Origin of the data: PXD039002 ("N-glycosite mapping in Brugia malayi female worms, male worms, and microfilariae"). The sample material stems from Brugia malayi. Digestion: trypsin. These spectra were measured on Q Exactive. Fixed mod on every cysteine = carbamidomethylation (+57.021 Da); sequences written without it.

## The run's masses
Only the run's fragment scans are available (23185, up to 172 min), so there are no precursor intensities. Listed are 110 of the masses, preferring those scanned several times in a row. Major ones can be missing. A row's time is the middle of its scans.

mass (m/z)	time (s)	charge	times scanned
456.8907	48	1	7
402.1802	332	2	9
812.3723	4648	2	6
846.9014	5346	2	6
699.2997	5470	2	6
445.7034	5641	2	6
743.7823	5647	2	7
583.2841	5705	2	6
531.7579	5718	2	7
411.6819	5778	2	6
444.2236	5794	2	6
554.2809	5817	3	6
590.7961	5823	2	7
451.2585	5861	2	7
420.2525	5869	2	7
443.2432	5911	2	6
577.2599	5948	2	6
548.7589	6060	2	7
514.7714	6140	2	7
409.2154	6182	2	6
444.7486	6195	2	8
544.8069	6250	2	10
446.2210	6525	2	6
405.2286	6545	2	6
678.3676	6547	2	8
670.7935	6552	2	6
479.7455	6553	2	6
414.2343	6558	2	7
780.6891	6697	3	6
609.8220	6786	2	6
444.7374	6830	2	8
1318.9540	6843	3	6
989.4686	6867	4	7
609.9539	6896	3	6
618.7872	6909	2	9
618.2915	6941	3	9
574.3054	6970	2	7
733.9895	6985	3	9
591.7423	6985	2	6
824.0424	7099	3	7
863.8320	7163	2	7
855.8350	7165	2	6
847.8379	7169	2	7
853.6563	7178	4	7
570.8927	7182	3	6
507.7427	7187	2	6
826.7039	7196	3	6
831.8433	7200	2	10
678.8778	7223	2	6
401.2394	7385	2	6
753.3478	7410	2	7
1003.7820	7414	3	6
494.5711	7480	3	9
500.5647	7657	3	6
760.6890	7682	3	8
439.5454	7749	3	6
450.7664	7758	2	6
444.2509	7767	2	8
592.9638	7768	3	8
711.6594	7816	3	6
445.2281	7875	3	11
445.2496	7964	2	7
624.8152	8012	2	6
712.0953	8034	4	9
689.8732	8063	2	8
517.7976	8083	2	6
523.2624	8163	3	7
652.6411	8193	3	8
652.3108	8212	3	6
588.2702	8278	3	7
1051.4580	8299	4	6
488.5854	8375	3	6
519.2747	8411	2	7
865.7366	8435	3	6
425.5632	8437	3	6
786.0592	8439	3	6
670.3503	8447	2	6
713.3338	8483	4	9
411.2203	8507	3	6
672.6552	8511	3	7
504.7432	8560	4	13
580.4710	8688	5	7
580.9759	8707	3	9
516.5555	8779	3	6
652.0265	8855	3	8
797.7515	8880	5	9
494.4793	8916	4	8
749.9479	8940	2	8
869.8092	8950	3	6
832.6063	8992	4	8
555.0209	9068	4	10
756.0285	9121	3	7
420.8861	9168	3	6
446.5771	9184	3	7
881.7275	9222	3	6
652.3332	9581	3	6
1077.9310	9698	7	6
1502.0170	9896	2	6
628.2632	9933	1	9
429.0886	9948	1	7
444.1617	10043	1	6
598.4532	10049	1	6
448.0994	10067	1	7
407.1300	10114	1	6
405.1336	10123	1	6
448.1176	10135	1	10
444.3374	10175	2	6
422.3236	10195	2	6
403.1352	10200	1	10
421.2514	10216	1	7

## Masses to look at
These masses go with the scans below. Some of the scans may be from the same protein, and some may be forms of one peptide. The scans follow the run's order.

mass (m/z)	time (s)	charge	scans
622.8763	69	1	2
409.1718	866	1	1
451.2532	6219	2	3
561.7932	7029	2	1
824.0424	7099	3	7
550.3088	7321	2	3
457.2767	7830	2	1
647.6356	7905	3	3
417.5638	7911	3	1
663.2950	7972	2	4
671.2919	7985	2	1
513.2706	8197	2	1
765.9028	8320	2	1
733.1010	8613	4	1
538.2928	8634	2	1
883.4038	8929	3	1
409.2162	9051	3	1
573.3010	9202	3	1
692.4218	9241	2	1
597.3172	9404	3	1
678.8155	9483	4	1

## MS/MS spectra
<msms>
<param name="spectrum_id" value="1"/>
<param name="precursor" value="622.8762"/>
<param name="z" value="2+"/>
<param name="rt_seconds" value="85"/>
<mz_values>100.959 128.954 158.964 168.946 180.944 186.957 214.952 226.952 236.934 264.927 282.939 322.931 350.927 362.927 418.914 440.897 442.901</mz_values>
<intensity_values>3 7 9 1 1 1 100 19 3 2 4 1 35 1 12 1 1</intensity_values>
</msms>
Assignments: nothing assigned
Interpretation: unassigned

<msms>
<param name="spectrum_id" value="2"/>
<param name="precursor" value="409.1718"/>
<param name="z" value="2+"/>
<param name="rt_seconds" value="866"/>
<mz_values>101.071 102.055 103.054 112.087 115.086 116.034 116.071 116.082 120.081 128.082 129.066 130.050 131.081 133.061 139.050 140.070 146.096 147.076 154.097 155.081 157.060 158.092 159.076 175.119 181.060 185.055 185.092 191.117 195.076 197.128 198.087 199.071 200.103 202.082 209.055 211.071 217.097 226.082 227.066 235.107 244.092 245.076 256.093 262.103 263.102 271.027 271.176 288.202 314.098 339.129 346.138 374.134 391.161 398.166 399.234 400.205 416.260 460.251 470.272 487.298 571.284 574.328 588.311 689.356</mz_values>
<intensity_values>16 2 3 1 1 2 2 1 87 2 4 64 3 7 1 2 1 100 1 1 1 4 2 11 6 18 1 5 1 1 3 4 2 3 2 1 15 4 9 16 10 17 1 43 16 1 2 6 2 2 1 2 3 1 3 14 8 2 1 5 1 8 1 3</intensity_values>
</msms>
Assignments: nothing assigned
Interpretation: none found

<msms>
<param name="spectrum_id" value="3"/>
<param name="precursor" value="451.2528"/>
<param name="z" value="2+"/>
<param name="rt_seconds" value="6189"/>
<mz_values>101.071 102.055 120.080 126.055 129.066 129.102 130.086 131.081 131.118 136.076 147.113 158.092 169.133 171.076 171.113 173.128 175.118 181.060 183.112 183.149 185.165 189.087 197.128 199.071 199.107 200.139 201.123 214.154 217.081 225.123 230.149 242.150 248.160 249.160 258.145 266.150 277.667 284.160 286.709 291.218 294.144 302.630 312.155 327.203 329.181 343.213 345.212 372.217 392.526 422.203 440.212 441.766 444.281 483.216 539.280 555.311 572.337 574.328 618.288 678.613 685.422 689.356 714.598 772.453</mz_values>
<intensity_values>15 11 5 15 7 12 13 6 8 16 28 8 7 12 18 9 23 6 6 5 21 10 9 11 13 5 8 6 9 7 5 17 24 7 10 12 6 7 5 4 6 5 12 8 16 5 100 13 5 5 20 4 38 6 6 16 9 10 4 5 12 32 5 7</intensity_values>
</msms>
Assignments:
y1 +K: 147.113
y2 +T: 248.160
y3 +P: 345.212
y4 +V: 444.281
y5 +Q: 572.337
y6 +L: 685.422
y6++: 343.213
y7 +S: 772.453
b2 +ES: 217.081
y1-H2O: 129.102
y1-NH3: 130.086
y2-H2O: 230.149
y3-H2O: 327.203
y5-NH3: 555.311
y5-H2O++: 277.667
b2-H2O: 199.071
b3-H2O: 312.155
b4-H2O: 440.212
b5-H2O: 539.280
a1: 102.055
a2: 189.087
internal VP-CO: 169.133
internal PT-CO: 171.113
internal SL-CO: 173.128
internal SL-H2O: 183.112
internal VP: 197.128
internal PT: 199.107
internal SL: 201.123
internal LQ-CO: 214.154
internal LQ: 242.150
internal SLQ: 329.181
immonium Q: 101.071
Interpretation: ESLQVPTK
Assignment confidence: confident, 99%

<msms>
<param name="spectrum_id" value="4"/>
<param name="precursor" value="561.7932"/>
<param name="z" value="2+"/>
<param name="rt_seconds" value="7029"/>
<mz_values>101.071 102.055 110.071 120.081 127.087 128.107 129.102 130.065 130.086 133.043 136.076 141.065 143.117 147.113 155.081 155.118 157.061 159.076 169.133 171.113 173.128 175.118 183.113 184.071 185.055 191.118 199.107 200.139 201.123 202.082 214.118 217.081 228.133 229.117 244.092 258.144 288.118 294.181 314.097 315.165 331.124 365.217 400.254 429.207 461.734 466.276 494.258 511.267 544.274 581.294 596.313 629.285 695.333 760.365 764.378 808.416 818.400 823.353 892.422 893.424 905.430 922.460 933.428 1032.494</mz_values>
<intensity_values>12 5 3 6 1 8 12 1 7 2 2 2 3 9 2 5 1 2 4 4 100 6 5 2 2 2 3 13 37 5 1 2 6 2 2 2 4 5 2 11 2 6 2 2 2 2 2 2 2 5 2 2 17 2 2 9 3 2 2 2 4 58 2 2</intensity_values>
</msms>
Assignments:
y1 +K: 147.113
y2 +F: 294.181
y3 +A: 365.217
y4 +E: 494.258
y5 +S: 581.294
y6 +N: 695.333
y7 +I: 808.416
y8 +N: 922.460
y8++: 461.734
y9++ +V: 511.267
b2 +TV: 201.123
b3 +N: 315.165
y1-H2O: 129.102
y1-NH3: 130.086
y8-NH3: 905.430
b2-H2O: 183.113
a2: 173.128
internal NS-H2O: 184.071
internal NI-CO: 200.139
internal NS: 202.082
internal VN: 214.118
internal SE: 217.081
internal NI: 228.133
internal SEA: 288.118
internal NSE: 331.124
internal NINS: 429.207
immonium E: 102.055
immonium F: 120.081
Interpretation: TVNINSEAFK
Assignment confidence: confident, 99%

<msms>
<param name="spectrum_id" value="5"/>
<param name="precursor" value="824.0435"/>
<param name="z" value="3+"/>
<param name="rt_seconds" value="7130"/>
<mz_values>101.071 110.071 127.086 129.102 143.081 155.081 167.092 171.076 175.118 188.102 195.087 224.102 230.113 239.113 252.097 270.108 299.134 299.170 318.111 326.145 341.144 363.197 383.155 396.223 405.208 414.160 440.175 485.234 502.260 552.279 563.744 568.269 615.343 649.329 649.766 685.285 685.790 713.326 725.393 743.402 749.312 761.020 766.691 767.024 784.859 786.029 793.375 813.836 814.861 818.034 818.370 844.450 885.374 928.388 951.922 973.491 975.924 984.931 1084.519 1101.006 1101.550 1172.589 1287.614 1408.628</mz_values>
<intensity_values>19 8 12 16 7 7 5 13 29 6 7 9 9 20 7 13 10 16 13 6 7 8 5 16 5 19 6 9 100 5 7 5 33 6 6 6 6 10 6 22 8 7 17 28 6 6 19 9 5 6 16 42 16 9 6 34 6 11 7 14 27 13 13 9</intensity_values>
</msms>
Assignments: nothing assigned
Interpretation: unknown

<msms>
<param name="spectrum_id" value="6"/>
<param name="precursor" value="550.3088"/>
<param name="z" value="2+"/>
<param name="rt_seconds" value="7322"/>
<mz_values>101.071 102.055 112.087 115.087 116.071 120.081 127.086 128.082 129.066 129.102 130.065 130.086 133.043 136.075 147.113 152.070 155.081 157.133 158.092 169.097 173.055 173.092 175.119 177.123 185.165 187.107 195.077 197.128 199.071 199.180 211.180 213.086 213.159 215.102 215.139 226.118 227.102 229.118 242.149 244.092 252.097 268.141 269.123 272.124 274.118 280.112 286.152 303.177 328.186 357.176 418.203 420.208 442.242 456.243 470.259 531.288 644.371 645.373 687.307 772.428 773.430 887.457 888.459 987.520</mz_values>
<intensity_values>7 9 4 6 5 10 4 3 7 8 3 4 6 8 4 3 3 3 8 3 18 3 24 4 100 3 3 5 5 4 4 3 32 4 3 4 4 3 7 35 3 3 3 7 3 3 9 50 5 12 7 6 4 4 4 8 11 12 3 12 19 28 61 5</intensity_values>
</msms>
Assignments:
y1 +R: 175.119
y2 +Q: 303.177
y3 +D: 418.203
y4 +I: 531.288
y5 +L: 644.371
y7 +GA: 772.428
y8 +D: 887.457
b2 +LV: 213.159
b3 +D: 328.186
b5 +GA: 456.243
y1-NH3: 158.092
y2-NH3: 286.152
a2: 185.165
internal GA: 129.066
internal DG: 173.055
internal VD-CO: 187.107
internal VD: 215.102
internal ID: 229.118
internal GAL: 242.149
internal DQ: 244.092
internal VDG: 272.124
internal IDQ: 357.176
internal LIDQ: 470.259
immonium Q: 101.071
immonium R-NH3: 112.087
Interpretation: LVDGALIDQR
Assignment confidence: confident, 99%

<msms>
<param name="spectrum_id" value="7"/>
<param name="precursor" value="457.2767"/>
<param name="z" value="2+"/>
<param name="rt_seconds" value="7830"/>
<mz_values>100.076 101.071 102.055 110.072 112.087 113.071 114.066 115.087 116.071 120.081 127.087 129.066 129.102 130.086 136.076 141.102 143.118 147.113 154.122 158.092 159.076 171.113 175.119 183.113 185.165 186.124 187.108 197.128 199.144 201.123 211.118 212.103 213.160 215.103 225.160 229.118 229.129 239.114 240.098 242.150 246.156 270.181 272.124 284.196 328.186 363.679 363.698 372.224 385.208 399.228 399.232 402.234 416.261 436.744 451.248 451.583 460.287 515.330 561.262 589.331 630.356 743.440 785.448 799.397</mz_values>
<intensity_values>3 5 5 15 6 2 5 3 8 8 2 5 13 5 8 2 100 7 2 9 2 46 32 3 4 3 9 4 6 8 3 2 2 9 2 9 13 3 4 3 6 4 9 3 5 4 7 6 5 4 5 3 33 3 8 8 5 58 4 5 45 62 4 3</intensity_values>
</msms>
Assignments:
y1 +R: 175.119
y2 +A: 246.156
y4 +GL: 416.261
y5 +V: 515.330
y6 +D: 630.356
y7 +L: 743.440
y7++: 372.224
b2 +AV: 171.113
b3 +L: 284.196
b4 +D: 399.228
y1-NH3: 158.092
y2-NH3: 229.129
y4-NH3: 399.232
a2: 143.118
internal VL-CO: 185.165
internal DV-CO: 187.108
internal LD-CO: 201.123
internal VL: 213.160
internal DV: 215.103
internal LD: 229.118
internal GLA: 242.150
internal VGL: 270.181
internal DVG: 272.124
internal VLD: 328.186
internal LDVG: 385.208
immonium R-NH3: 112.087
Interpretation: AVLDVGLAR
Assignment confidence: confident, 99%

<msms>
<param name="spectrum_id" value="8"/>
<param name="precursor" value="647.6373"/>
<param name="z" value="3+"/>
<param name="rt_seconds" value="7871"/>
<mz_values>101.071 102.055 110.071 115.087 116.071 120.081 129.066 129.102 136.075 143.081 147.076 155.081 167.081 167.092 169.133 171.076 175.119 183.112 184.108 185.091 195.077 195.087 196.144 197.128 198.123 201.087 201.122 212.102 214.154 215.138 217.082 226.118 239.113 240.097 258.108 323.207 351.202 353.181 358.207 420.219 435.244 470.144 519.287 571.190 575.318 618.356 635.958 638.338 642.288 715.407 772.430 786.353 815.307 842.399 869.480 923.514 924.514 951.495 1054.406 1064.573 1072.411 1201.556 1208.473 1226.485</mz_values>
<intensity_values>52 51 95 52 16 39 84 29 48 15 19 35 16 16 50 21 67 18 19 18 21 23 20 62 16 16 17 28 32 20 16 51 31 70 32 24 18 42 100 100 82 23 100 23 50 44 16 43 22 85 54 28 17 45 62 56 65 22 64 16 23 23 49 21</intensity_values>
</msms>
Assignments:
y1 +R: 175.119
y4 +GST: 420.219
y5 +V: 519.287
y6 +V: 618.356
y7 +P: 715.407
y7++: 358.207
y8 +G: 772.430
y9 +P: 869.480
y9++: 435.244
y12 +GCD: 1201.556
y16++: 842.399
b2 +EQ: 258.108
b9: 1072.411
b11 +PG: 1226.485
b2-H2O: 240.097
b3-H2O: 353.181
b9-H2O: 1054.406
b11-H2O: 1208.473
a1: 102.055
internal PG: 155.081
internal HG-CO: 167.092
internal PV-CO: 169.133
internal HG: 195.087
internal PV: 197.128
internal TH: 239.113
internal PGPV: 351.202
internal HGCD: 470.144
immonium Q: 101.071
immonium H: 110.071
Interpretation: EQLMTHGCDPGPVVGSTR
Assignment confidence: confident, 99%

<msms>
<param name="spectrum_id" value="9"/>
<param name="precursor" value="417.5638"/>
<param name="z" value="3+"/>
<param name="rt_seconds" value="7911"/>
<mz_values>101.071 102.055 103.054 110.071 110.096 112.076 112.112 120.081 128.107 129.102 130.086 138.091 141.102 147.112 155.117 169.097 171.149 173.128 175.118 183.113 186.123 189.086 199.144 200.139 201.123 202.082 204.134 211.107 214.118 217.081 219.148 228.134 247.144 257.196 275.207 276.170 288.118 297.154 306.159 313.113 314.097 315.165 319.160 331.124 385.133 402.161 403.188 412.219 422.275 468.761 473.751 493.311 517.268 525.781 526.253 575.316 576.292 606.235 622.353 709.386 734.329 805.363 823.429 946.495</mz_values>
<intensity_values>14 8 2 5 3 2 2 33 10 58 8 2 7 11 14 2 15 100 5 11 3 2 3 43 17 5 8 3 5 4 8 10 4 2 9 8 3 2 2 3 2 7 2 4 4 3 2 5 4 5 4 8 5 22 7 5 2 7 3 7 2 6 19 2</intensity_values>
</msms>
Relative to scan 4, this peptide measures about 128.10 Da heavier. Shared peaks include that scan's b2, b3 and y1. Shifted by that mass: scan 4's y2 to 422.275 (y3 here), y3 to 493.311 (y4 here), y4 to 622.353 (y5 here), y5 to 709.386 (y6 here), y6 to 823.429 (y7 here).
Assignments:
y1 +K: 147.112
y2 +K: 275.207
y3 +F: 422.275
y4 +A: 493.311
y5 +E: 622.353
y6 +S: 709.386
y7 +N: 823.429
y7++: 412.219
y8++ +I: 468.761
y9++ +N: 525.781
y10++ +V: 575.316
b2 +TV: 201.123
b3 +N: 315.165
y1-H2O: 129.102
y1-NH3: 130.086
y2-H2O: 257.196
y9-NH3++: 517.268
b2-H2O: 183.113
b3-H2O: 297.154
a2: 173.128
internal VN-CO: 186.123
internal SE-CO: 189.086
internal NI-CO: 200.139
internal NS: 202.082
internal VN: 214.118
internal SE: 217.081
internal NI: 228.134
internal FK: 276.170
internal SEA: 288.118
internal NSE-H2O: 313.113
internal NSE: 331.124
internal NSEA: 402.161
immonium E: 102.055
immonium F: 120.081
Interpretation: TVNINSEAFKK
Assignment confidence: confident, 99%

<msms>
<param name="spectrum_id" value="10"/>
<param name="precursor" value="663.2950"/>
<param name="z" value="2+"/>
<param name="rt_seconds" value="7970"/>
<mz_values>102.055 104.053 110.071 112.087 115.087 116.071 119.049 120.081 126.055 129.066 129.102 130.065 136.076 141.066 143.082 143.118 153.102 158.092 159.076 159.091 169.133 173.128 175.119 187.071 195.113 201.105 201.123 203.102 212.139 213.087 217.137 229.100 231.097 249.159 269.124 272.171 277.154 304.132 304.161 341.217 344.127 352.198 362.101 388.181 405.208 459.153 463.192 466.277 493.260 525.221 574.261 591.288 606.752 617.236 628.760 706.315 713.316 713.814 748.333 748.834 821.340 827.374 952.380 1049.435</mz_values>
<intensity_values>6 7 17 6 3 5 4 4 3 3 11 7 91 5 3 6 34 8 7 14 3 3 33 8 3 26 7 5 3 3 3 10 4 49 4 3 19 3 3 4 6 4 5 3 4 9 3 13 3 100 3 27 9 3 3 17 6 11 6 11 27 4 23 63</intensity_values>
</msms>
Assignments:
y1 +R: 175.119
y2 +E: 304.161
y3 +T: 405.208
y4 +W: 591.288
y5 +D: 706.315
y6 +D: 821.340
y7 +M: 952.380
y8 +P: 1049.435
y8++: 525.221
y9++ +Y: 606.752
b2 +IY: 277.154
y1-NH3: 158.092
y3-NH3: 388.181
y4-NH3: 574.261
a2: 249.159
internal PM-CO: 201.105
internal TE-CO: 203.102
internal TE-H2O: 213.087
internal PM: 229.100
internal TE: 231.097
internal PMD: 344.127
internal MDD: 362.101
internal PMDD: 459.153
immonium E: 102.055
immonium M: 104.053
immonium R-NH3: 112.087
immonium Y: 136.076
immonium W: 159.091
Interpretation: IYPMDDWTER
Assignment confidence: confident, 99%

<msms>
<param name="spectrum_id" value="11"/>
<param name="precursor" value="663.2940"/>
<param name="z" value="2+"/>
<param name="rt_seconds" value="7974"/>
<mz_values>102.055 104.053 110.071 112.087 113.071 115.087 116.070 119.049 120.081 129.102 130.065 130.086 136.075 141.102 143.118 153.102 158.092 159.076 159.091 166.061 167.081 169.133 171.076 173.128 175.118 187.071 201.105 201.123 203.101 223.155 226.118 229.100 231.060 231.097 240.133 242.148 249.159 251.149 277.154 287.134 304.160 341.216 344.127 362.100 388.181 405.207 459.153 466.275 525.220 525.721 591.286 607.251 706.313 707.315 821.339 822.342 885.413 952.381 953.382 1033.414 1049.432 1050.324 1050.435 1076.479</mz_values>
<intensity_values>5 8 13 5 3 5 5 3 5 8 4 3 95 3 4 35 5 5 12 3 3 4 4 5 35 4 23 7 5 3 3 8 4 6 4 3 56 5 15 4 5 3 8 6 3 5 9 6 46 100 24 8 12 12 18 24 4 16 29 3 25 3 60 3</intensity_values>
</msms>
Same precursor as scan 10 and at about the same time. The peaks in common include scan 10's y2, y3, y4, y5, y6, y7, y8 and y8++.
Assignments:
y1 +R: 175.118
y2 +E: 304.160
y3 +T: 405.207
y4 +W: 591.286
y5 +D: 706.313
y6 +D: 821.339
y7 +M: 952.381
y8 +P: 1049.432
y8++: 525.220
b2 +IY: 277.154
y1-NH3: 158.092
y2-NH3: 287.134
y3-NH3: 388.181
a2: 249.159
internal PM-CO: 201.105
internal TE-CO: 203.101
internal PM: 229.100
internal DD: 231.060
internal TE: 231.097
internal PMD: 344.127
internal MDD: 362.100
internal PMDD: 459.153
immonium E: 102.055
immonium M: 104.053
immonium R-NH3: 112.087
immonium Y: 136.075
immonium W: 159.091
Interpretation: IYPMDDWTER
Assignment confidence: confident, 99%

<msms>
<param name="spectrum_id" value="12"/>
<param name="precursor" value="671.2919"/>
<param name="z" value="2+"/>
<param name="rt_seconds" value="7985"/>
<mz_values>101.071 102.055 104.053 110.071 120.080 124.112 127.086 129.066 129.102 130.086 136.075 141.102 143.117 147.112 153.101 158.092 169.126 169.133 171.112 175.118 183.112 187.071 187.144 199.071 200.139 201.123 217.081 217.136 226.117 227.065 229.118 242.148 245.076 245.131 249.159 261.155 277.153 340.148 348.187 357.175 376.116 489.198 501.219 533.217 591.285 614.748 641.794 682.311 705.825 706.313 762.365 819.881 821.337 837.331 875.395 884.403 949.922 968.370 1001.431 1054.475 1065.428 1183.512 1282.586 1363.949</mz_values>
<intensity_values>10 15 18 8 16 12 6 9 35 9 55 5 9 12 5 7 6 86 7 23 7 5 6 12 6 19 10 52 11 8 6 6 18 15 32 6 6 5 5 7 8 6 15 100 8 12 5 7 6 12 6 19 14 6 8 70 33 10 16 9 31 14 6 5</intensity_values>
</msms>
Relative to scan 10, the neutral mass is about 15.99 Da heavier. Shared peaks include that scan's b2, y1, y4, y5 and y6. Moved by the same mass, divided by the ion's charge: that scan's y7 to 968.370, y8 to 1065.428, y8++ to 533.217, y9++ to 614.748.
Assignments:
y1 +R: 175.118
y4 +WTE: 591.285
y5 +D: 706.313
y6 +D: 821.337
y7 +M(+15.99): 968.370
y8 +P: 1065.428
y8++: 533.217
y9++ +Y: 614.748
b2 +IY: 277.153
y1-NH3: 158.092
y8-CH4SO: 1001.431
y8-CH4SO++: 501.219
a2: 249.159
immonium E: 102.055
immonium M: 104.053
immonium Y: 136.075
Interpretation: IYPM(+15.99)DDWTER
Assignment confidence: confident, 99%
Further peaks fit a co-eluting peptide: LMEDLQVEEDKGNYSNK/3 at m/z 671.31, with y1 147.112, b2 245.131, y2 261.155, y3 348.187, b4 489.198, y6 682.311, y9 1054.475, y10 1183.512, y11 1282.586

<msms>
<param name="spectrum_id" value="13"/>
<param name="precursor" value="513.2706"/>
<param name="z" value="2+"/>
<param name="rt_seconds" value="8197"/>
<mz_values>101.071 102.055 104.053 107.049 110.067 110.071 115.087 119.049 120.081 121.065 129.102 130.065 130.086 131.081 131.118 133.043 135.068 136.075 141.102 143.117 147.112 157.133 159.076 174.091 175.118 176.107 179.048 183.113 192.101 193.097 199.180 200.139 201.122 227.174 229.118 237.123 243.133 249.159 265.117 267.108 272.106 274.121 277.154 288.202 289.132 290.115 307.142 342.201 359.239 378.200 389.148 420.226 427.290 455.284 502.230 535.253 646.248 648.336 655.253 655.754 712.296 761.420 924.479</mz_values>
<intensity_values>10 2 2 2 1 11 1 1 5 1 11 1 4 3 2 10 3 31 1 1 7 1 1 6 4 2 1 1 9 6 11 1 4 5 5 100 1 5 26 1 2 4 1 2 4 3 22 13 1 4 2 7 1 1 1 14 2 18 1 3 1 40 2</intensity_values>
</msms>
Assignments:
y1 +K: 147.112
y2 +C: 307.142
y3 +L: 420.226
y4 +D: 535.253
y5 +L: 648.336
y6 +L: 761.420
y7 +Y: 924.479
b2 +TY: 265.117
b3 +L: 378.200
y1-H2O: 129.102
y1-NH3: 130.086
y2-H2O: 289.132
y2-NH3: 290.115
a2: 237.123
internal LL-CO: 199.180
internal LD-CO: 201.122
internal LL: 227.174
internal LD: 229.118
internal YL-CO: 249.159
internal LC: 274.121
internal YL: 277.154
internal LLD: 342.201
internal DLC: 389.148
internal LLDL: 455.284
internal LDLC: 502.230
immonium C(cam): 133.043
immonium Y: 136.075
Interpretation: TYLLDLCK
Assignment confidence: confident, 99%

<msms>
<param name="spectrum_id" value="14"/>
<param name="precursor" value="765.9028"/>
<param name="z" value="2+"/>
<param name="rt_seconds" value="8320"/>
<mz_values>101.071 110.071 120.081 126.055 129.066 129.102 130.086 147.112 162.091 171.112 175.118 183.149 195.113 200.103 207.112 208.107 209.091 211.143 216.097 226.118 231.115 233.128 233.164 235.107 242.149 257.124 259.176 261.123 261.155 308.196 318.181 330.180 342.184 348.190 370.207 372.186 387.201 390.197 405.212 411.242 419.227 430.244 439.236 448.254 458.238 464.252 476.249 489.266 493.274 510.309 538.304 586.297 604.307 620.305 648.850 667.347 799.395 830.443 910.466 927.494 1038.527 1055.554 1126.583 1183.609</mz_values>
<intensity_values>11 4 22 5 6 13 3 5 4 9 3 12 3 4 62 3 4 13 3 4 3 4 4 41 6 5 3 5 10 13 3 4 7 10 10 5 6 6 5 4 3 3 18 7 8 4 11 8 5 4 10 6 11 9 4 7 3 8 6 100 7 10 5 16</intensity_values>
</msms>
Assignments:
y1 +K: 147.112
y2 +N: 261.155
y3 +E: 390.197
y4 +V: 489.266
y5 +M: 620.305
y7 +PI: 830.443
y8 +P: 927.494
y8++: 464.252
y9 +Q: 1055.554
y10 +A: 1126.583
y11 +G: 1183.609
y12++ +L: 648.850
b2 +SF: 235.107
b3 +L: 348.190
b4 +G: 405.212
b5 +A: 476.249
b6 +Q: 604.307
y1-H2O: 129.102
y1-NH3: 130.086
y3-H2O: 372.186
y8-NH3: 910.466
y9-NH3: 1038.527
b3-H2O: 330.180
b4-H2O: 387.201
b5-H2O: 458.238
b6-H2O: 586.297
a2: 207.112
a5: 448.254
internal GA: 129.066
internal LG: 171.112
internal PI-CO: 183.149
internal PP: 195.113
internal AQ: 200.103
internal PI: 211.143
internal QP: 226.118
internal MV: 231.115
internal LGA: 242.149
internal GAQ: 257.124
internal PPI: 308.196
internal FLG: 318.181
internal PIM: 342.184
internal LGAQ: 370.207
internal PPIM: 439.236
internal PPIMV: 538.304
internal PPIMVE: 667.347
immonium Q: 101.071
immonium F: 120.081
Interpretation: SFLGAQPPIMVENK
Assignment confidence: confident, 99%

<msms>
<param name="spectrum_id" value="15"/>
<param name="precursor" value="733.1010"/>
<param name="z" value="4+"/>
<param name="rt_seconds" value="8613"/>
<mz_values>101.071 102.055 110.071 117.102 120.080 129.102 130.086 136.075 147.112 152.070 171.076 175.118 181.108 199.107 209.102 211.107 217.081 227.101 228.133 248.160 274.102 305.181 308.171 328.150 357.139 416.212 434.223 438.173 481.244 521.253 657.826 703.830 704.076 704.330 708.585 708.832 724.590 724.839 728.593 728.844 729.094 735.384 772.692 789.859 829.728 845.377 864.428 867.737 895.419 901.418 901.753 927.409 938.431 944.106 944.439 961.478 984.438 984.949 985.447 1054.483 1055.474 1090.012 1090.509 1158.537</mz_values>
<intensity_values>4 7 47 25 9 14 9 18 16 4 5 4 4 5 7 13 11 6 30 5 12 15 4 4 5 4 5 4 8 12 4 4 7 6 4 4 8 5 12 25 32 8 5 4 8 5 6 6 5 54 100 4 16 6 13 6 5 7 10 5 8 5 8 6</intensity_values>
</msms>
Assignments:
y1 +K: 147.112
y2 +T: 248.160
y3 +G: 305.181
y4 +E: 434.223
y5 +S: 521.253
y7 +TL: 735.384
y8 +E: 864.428
y9 +P: 961.478
y9++: 481.244
y19++: 1054.483
y20++ +A: 1090.012
y21++ +H: 1158.537
y21+++: 772.692
y24+++ +DGI: 867.737
y25+++ +T: 901.418
y26+++ +Q: 944.106
b2 +VQ: 228.133
b18++: 984.949
y1-H2O: 129.102
y1-NH3: 130.086
y4-H2O: 416.212
y4-NH3++: 209.102
b2-NH3: 211.107
precursor-H2O++++: 728.593
precursor-NH3++++: 728.844
internal PE-CO: 199.107
internal TD: 217.081
internal PE: 227.101
internal TDG: 274.102
internal GIH: 308.171
internal PET: 328.150
internal PGSD: 357.139
internal HAND: 438.173
immonium Q: 101.071
immonium E: 102.055
immonium H: 110.071
immonium Y: 136.075
precursor-NH3++++ isotope: 729.094
y25+++ isotope: 901.753
y26+++ isotope: 944.439
b18++ isotope: 985.447
y20++ isotope: 1090.509
Interpretation: VQTDGIHANDEIRPGSDYPETLSEGTK
Assignment confidence: confident, 99%

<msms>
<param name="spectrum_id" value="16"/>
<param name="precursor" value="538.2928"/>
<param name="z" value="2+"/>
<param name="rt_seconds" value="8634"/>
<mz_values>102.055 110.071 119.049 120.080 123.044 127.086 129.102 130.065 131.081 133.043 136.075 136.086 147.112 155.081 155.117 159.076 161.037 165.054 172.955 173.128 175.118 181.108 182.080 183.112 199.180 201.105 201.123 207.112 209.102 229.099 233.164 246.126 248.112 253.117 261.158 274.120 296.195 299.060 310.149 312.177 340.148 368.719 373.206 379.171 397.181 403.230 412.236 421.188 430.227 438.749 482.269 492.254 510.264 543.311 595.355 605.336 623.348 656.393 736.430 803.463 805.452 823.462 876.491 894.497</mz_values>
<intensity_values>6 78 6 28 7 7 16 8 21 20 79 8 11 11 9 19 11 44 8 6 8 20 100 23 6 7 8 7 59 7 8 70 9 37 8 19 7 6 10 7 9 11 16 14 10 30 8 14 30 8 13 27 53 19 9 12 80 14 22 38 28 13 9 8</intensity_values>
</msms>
Assignments:
y1 +Y: 182.080
y2 +A: 253.117
y3 +S: 340.148
b2 +HA: 209.102
b3 +T: 310.149
b4 +S: 397.181
b5 +L: 510.264
b6 +L: 623.348
b6++: 312.177
b7 +L: 736.430
b7++: 368.719
b8 +S: 823.462
b8++: 412.236
b9 +A: 894.497
b4-H2O: 379.171
b5-H2O: 492.254
b6-H2O: 605.336
b8-H2O: 805.452
b8-H2O++: 403.230
b9-H2O: 876.491
b9-H2O++: 438.749
a2: 181.108
a5: 482.269
a6: 595.355
internal SA-CO: 131.081
internal SA: 159.076
internal SL-CO: 173.128
internal SL-H2O: 183.112
internal SL: 201.123
internal ATSL: 373.206
immonium H: 110.071
immonium Y: 136.075
Interpretation: HATSLLLSAY
Assignment confidence: confident, 99%

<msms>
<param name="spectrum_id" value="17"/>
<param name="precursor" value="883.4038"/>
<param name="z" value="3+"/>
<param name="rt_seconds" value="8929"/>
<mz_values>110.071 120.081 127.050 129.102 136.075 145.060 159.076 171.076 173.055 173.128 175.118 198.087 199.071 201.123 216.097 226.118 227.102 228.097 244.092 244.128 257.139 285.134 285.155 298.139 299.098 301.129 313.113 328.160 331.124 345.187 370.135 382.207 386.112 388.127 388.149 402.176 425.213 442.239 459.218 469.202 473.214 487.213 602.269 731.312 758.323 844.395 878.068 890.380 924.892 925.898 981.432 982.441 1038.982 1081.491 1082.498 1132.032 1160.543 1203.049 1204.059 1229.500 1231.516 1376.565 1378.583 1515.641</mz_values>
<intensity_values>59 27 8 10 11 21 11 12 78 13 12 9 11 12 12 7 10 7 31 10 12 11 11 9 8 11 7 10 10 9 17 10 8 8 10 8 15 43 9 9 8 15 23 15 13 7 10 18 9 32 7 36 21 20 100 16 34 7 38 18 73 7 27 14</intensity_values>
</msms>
Assignments: nothing assigned
Interpretation: no peptide assigned

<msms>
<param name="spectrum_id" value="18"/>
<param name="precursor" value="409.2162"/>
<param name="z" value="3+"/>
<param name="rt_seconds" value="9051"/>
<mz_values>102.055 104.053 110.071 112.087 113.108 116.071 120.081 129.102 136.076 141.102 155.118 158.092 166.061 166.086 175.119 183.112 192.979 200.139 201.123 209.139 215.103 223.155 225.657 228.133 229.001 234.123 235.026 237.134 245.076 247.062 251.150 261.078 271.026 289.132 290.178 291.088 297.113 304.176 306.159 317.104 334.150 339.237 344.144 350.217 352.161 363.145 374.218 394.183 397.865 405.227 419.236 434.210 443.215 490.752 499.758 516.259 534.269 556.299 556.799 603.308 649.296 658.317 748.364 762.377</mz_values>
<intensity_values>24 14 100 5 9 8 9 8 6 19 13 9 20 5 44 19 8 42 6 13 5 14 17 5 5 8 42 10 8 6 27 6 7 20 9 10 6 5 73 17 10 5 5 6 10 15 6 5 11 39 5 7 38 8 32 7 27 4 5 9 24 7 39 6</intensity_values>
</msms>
Assignments: nothing assigned
Interpretation: unidentified

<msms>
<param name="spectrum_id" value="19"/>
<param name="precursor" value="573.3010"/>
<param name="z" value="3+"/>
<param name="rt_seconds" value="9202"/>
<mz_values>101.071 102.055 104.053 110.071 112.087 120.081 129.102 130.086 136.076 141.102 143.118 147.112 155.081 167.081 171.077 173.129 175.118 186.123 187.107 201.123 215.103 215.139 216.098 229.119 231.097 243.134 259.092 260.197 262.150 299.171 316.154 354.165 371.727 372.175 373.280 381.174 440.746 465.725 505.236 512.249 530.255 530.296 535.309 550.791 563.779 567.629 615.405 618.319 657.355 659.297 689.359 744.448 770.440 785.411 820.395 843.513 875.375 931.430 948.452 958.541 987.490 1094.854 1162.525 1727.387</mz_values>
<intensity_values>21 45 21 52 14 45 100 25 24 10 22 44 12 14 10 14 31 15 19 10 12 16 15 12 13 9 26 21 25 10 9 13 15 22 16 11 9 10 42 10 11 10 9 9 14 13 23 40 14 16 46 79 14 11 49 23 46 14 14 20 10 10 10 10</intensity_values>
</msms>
Assignments:
y1 +R: 175.118
y2 +S: 262.150
y4 +NE: 505.236
y5 +L: 618.319
y6 +A: 689.359
y7 +M: 820.395
y8 +Q: 948.452
b2++ +KK: 129.102
b6: 657.355
b7 +L: 770.440
b10++ +QMA: 550.791
y8-NH3: 931.430
y8-H2O++: 465.725
b8-H2O++: 440.746
precursor-NH3+++: 567.629
internal GLQ: 299.171
immonium Q: 101.071
immonium E: 102.055
immonium M: 104.053
immonium R-NH3: 112.087
Interpretation: KKDDIGLQMALNESR
Assignment confidence: confident, 99%
Further peaks fit a co-eluting peptide: GKENTETDVEELLLK/3 at m/z 573.30, with y1 147.112, b2 186.123, y2 260.197, y3 373.280, b5 530.255, y5 615.405, b6 659.297, y6 744.448, y7 843.513, b8 875.375, y8 958.541

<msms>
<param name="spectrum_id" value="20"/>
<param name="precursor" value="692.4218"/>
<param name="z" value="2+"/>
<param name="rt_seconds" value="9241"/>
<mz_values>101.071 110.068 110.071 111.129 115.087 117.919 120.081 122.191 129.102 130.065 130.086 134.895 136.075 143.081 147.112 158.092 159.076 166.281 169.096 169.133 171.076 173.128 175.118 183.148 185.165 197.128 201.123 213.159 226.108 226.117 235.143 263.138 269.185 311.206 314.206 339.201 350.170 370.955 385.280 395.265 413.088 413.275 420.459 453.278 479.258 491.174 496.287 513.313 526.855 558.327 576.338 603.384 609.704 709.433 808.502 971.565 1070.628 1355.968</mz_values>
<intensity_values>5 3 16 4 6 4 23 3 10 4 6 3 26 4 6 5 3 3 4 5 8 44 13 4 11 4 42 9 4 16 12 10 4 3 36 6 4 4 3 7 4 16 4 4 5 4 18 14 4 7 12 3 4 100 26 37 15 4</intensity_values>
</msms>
Assignments:
y1 +R: 175.118
y4 +PQL: 513.313
y6 +PV: 709.433
y7 +V: 808.502
y8 +Y: 971.565
y9 +V: 1070.628
b2 +SI: 201.123
b3 +I: 314.206
b4 +V: 413.275
b5 +Y: 576.338
y1-NH3: 158.092
y4-NH3: 496.287
b4-H2O: 395.265
b5-H2O: 558.327
a2: 173.128
a4: 385.280
internal VP-CO: 169.133
internal IV-CO: 185.165
internal VP: 197.128
internal IV: 213.159
internal PQ: 226.117
internal VY-CO: 235.143
internal VY: 263.138
internal PQL: 339.201
immonium Q: 101.071
immonium Y: 136.075
Interpretation: SIIVYVPVPQLR
Assignment confidence: confident, 99%

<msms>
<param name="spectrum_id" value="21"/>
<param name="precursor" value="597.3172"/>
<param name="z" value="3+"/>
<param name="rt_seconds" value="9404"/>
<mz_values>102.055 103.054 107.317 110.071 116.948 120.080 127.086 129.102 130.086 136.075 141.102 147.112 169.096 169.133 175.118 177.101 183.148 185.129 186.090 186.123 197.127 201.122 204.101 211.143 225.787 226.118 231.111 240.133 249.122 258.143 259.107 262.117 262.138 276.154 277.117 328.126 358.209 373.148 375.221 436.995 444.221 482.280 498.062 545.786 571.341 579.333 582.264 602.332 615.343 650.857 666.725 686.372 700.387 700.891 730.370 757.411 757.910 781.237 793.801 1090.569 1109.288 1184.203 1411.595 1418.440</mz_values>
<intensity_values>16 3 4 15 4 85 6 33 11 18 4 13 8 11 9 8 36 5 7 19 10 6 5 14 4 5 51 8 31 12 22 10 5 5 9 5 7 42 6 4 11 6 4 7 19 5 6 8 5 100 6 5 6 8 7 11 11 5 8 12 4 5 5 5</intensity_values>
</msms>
Assignments:
y1 +K: 147.112
y2 +E: 276.154
y3 +V: 375.221
y5 +PV: 571.341
y6 +D: 686.372
y9 +FEK: 1090.569
y9++: 545.786
y10++ +L: 602.332
y11++ +P: 650.857
y12++ +V: 700.387
y13++ +N: 757.411
b2 +EF: 277.117
y1-H2O: 129.102
y1-NH3: 130.086
y2-H2O: 258.143
b2-H2O: 259.107
b3-H2O: 373.148
a1: 102.055
a2: 249.122
internal VP-CO: 169.133
internal PL-CO: 183.148
internal VP: 197.127
internal PL: 211.143
internal FN: 262.117
internal PLF: 358.209
internal PLFEK: 615.343
internal PLFEKD: 730.370
immonium F: 120.080
y12++ isotope: 700.891
y13++ isotope: 757.910
Interpretation: EFNVPLFEKDPVVEK
Assignment confidence: confident, 99%

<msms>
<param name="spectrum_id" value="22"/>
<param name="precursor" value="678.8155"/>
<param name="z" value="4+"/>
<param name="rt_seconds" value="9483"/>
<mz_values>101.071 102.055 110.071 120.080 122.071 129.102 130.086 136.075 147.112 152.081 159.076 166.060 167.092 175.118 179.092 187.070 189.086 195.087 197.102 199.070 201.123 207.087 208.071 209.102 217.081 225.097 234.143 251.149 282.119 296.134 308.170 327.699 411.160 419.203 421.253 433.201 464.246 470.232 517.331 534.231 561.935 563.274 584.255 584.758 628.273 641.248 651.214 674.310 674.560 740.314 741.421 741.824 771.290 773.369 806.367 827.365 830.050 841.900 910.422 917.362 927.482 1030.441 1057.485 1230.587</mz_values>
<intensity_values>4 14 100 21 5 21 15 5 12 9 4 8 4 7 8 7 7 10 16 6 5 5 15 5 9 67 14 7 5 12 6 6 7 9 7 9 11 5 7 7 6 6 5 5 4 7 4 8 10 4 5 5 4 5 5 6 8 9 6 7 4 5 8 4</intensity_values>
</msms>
Assignments:
y1 +K: 147.112
y2 +S: 234.143
y5 +GLL: 517.331
y6++ +H: 327.699
y7 +S: 741.421
y9 +GE: 927.482
y9++: 464.246
y12 +STD: 1230.587
y15++ +SEV: 773.369
y16++ +H: 841.900
y22+++: 806.367
y23+++ +A: 830.050
b2 +SH: 225.097
b3 +A: 296.134
b4 +D: 411.160
b6 +TE: 641.248
b8 +FE: 917.362
b9 +I: 1030.441
b10++ +H: 584.255
b13++ +SEV: 741.824
y1-H2O: 129.102
y1-NH3: 130.086
y11-H2O++: 563.274
b2-H2O: 207.087
a2: 197.102
precursor-H2O++++: 674.310
precursor-NH3++++: 674.560
internal AD-CO: 159.076
internal HG-CO: 167.092
internal AD: 187.070
internal ST: 189.086
internal HG: 195.087
internal DT-H2O: 199.070
internal LS: 201.123
internal HA: 209.102
internal DT: 217.081
internal IH: 251.149
internal SHG: 282.119
internal HGL: 308.170
internal HGLL: 421.253
immonium E: 102.055
immonium H: 110.071
immonium F: 120.080
b10++ isotope: 584.758
Interpretation: SHADTEFEIHSEVSTDGESHGLLSK
Assignment confidence: confident, 99%

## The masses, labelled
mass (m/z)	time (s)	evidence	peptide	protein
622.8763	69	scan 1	unknown	-
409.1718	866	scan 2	unknown	-
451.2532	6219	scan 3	ESLQVPTK	bma-exc-4
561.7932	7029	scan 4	TVNINSEAFK	bma-exc-4
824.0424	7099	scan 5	unknown	-
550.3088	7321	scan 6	LVDGALIDQR	Bma-cct-4
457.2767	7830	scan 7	AVLDVGLAR	bma-rpl-5
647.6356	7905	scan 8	EQLMTHGCDPGPVVGSTR	Bm5037 (A0A0H5SSD3)
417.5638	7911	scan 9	TVNINSEAFKK	bma-exc-4
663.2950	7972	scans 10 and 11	IYPMDDWTER	Uncharacterized protein (A8NSY6)
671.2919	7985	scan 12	IYPM(+15.99)DDWTER	Uncharacterized protein (A8NSY6)
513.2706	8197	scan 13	TYLLDLCK	Bma-cct-4
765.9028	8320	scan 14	SFLGAQPPIMVENK	bma-exc-4
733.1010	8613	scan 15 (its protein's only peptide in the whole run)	VQTDGIHANDEIRPGSDYPETLSEGTK	ATP-dependent RNA helicase (A0A0K0JPY6) (rests on one peptide)
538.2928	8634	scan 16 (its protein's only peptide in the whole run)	HATSLLLSAY	Bm1781 (A0A0H5SCP1) (rests on one peptide)
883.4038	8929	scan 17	unknown	-
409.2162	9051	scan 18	unknown	-
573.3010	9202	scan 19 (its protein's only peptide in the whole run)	KKDDIGLQMALNESR	Bma-epn-1 (rests on one peptide)
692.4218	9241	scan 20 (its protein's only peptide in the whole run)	SIIVYVPVPQLR	bma-rps-7 (rests on one peptide)
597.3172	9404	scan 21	EFNVPLFEKDPVVEK	bma-exc-4
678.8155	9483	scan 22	SHADTEFEIHSEVSTDGESHGLLSK	Bm5037 (A0A0H5SSD3)

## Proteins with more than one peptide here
- Scans 3, 4, 9, 14 and 21: 5 peptides of Bm10378 (bma-exc-4, A0A0J9XYJ1). These scans cover residues 65-89, 109-123 and 264-271 of its 291 residues.
- Scans 6 and 13: 2 peptides of T-complex protein 1 subunit delta (Bma-cct-4, A0A1I9G4C8). These scans cover residues 218-227 and 277-284 of its 536 residues.
- Scans 8 and 22: 2 peptides of Bm5037 (Bm5037, A0A0H5SSD3). These scans cover residues 14-31 and 152-176 of its 350 residues.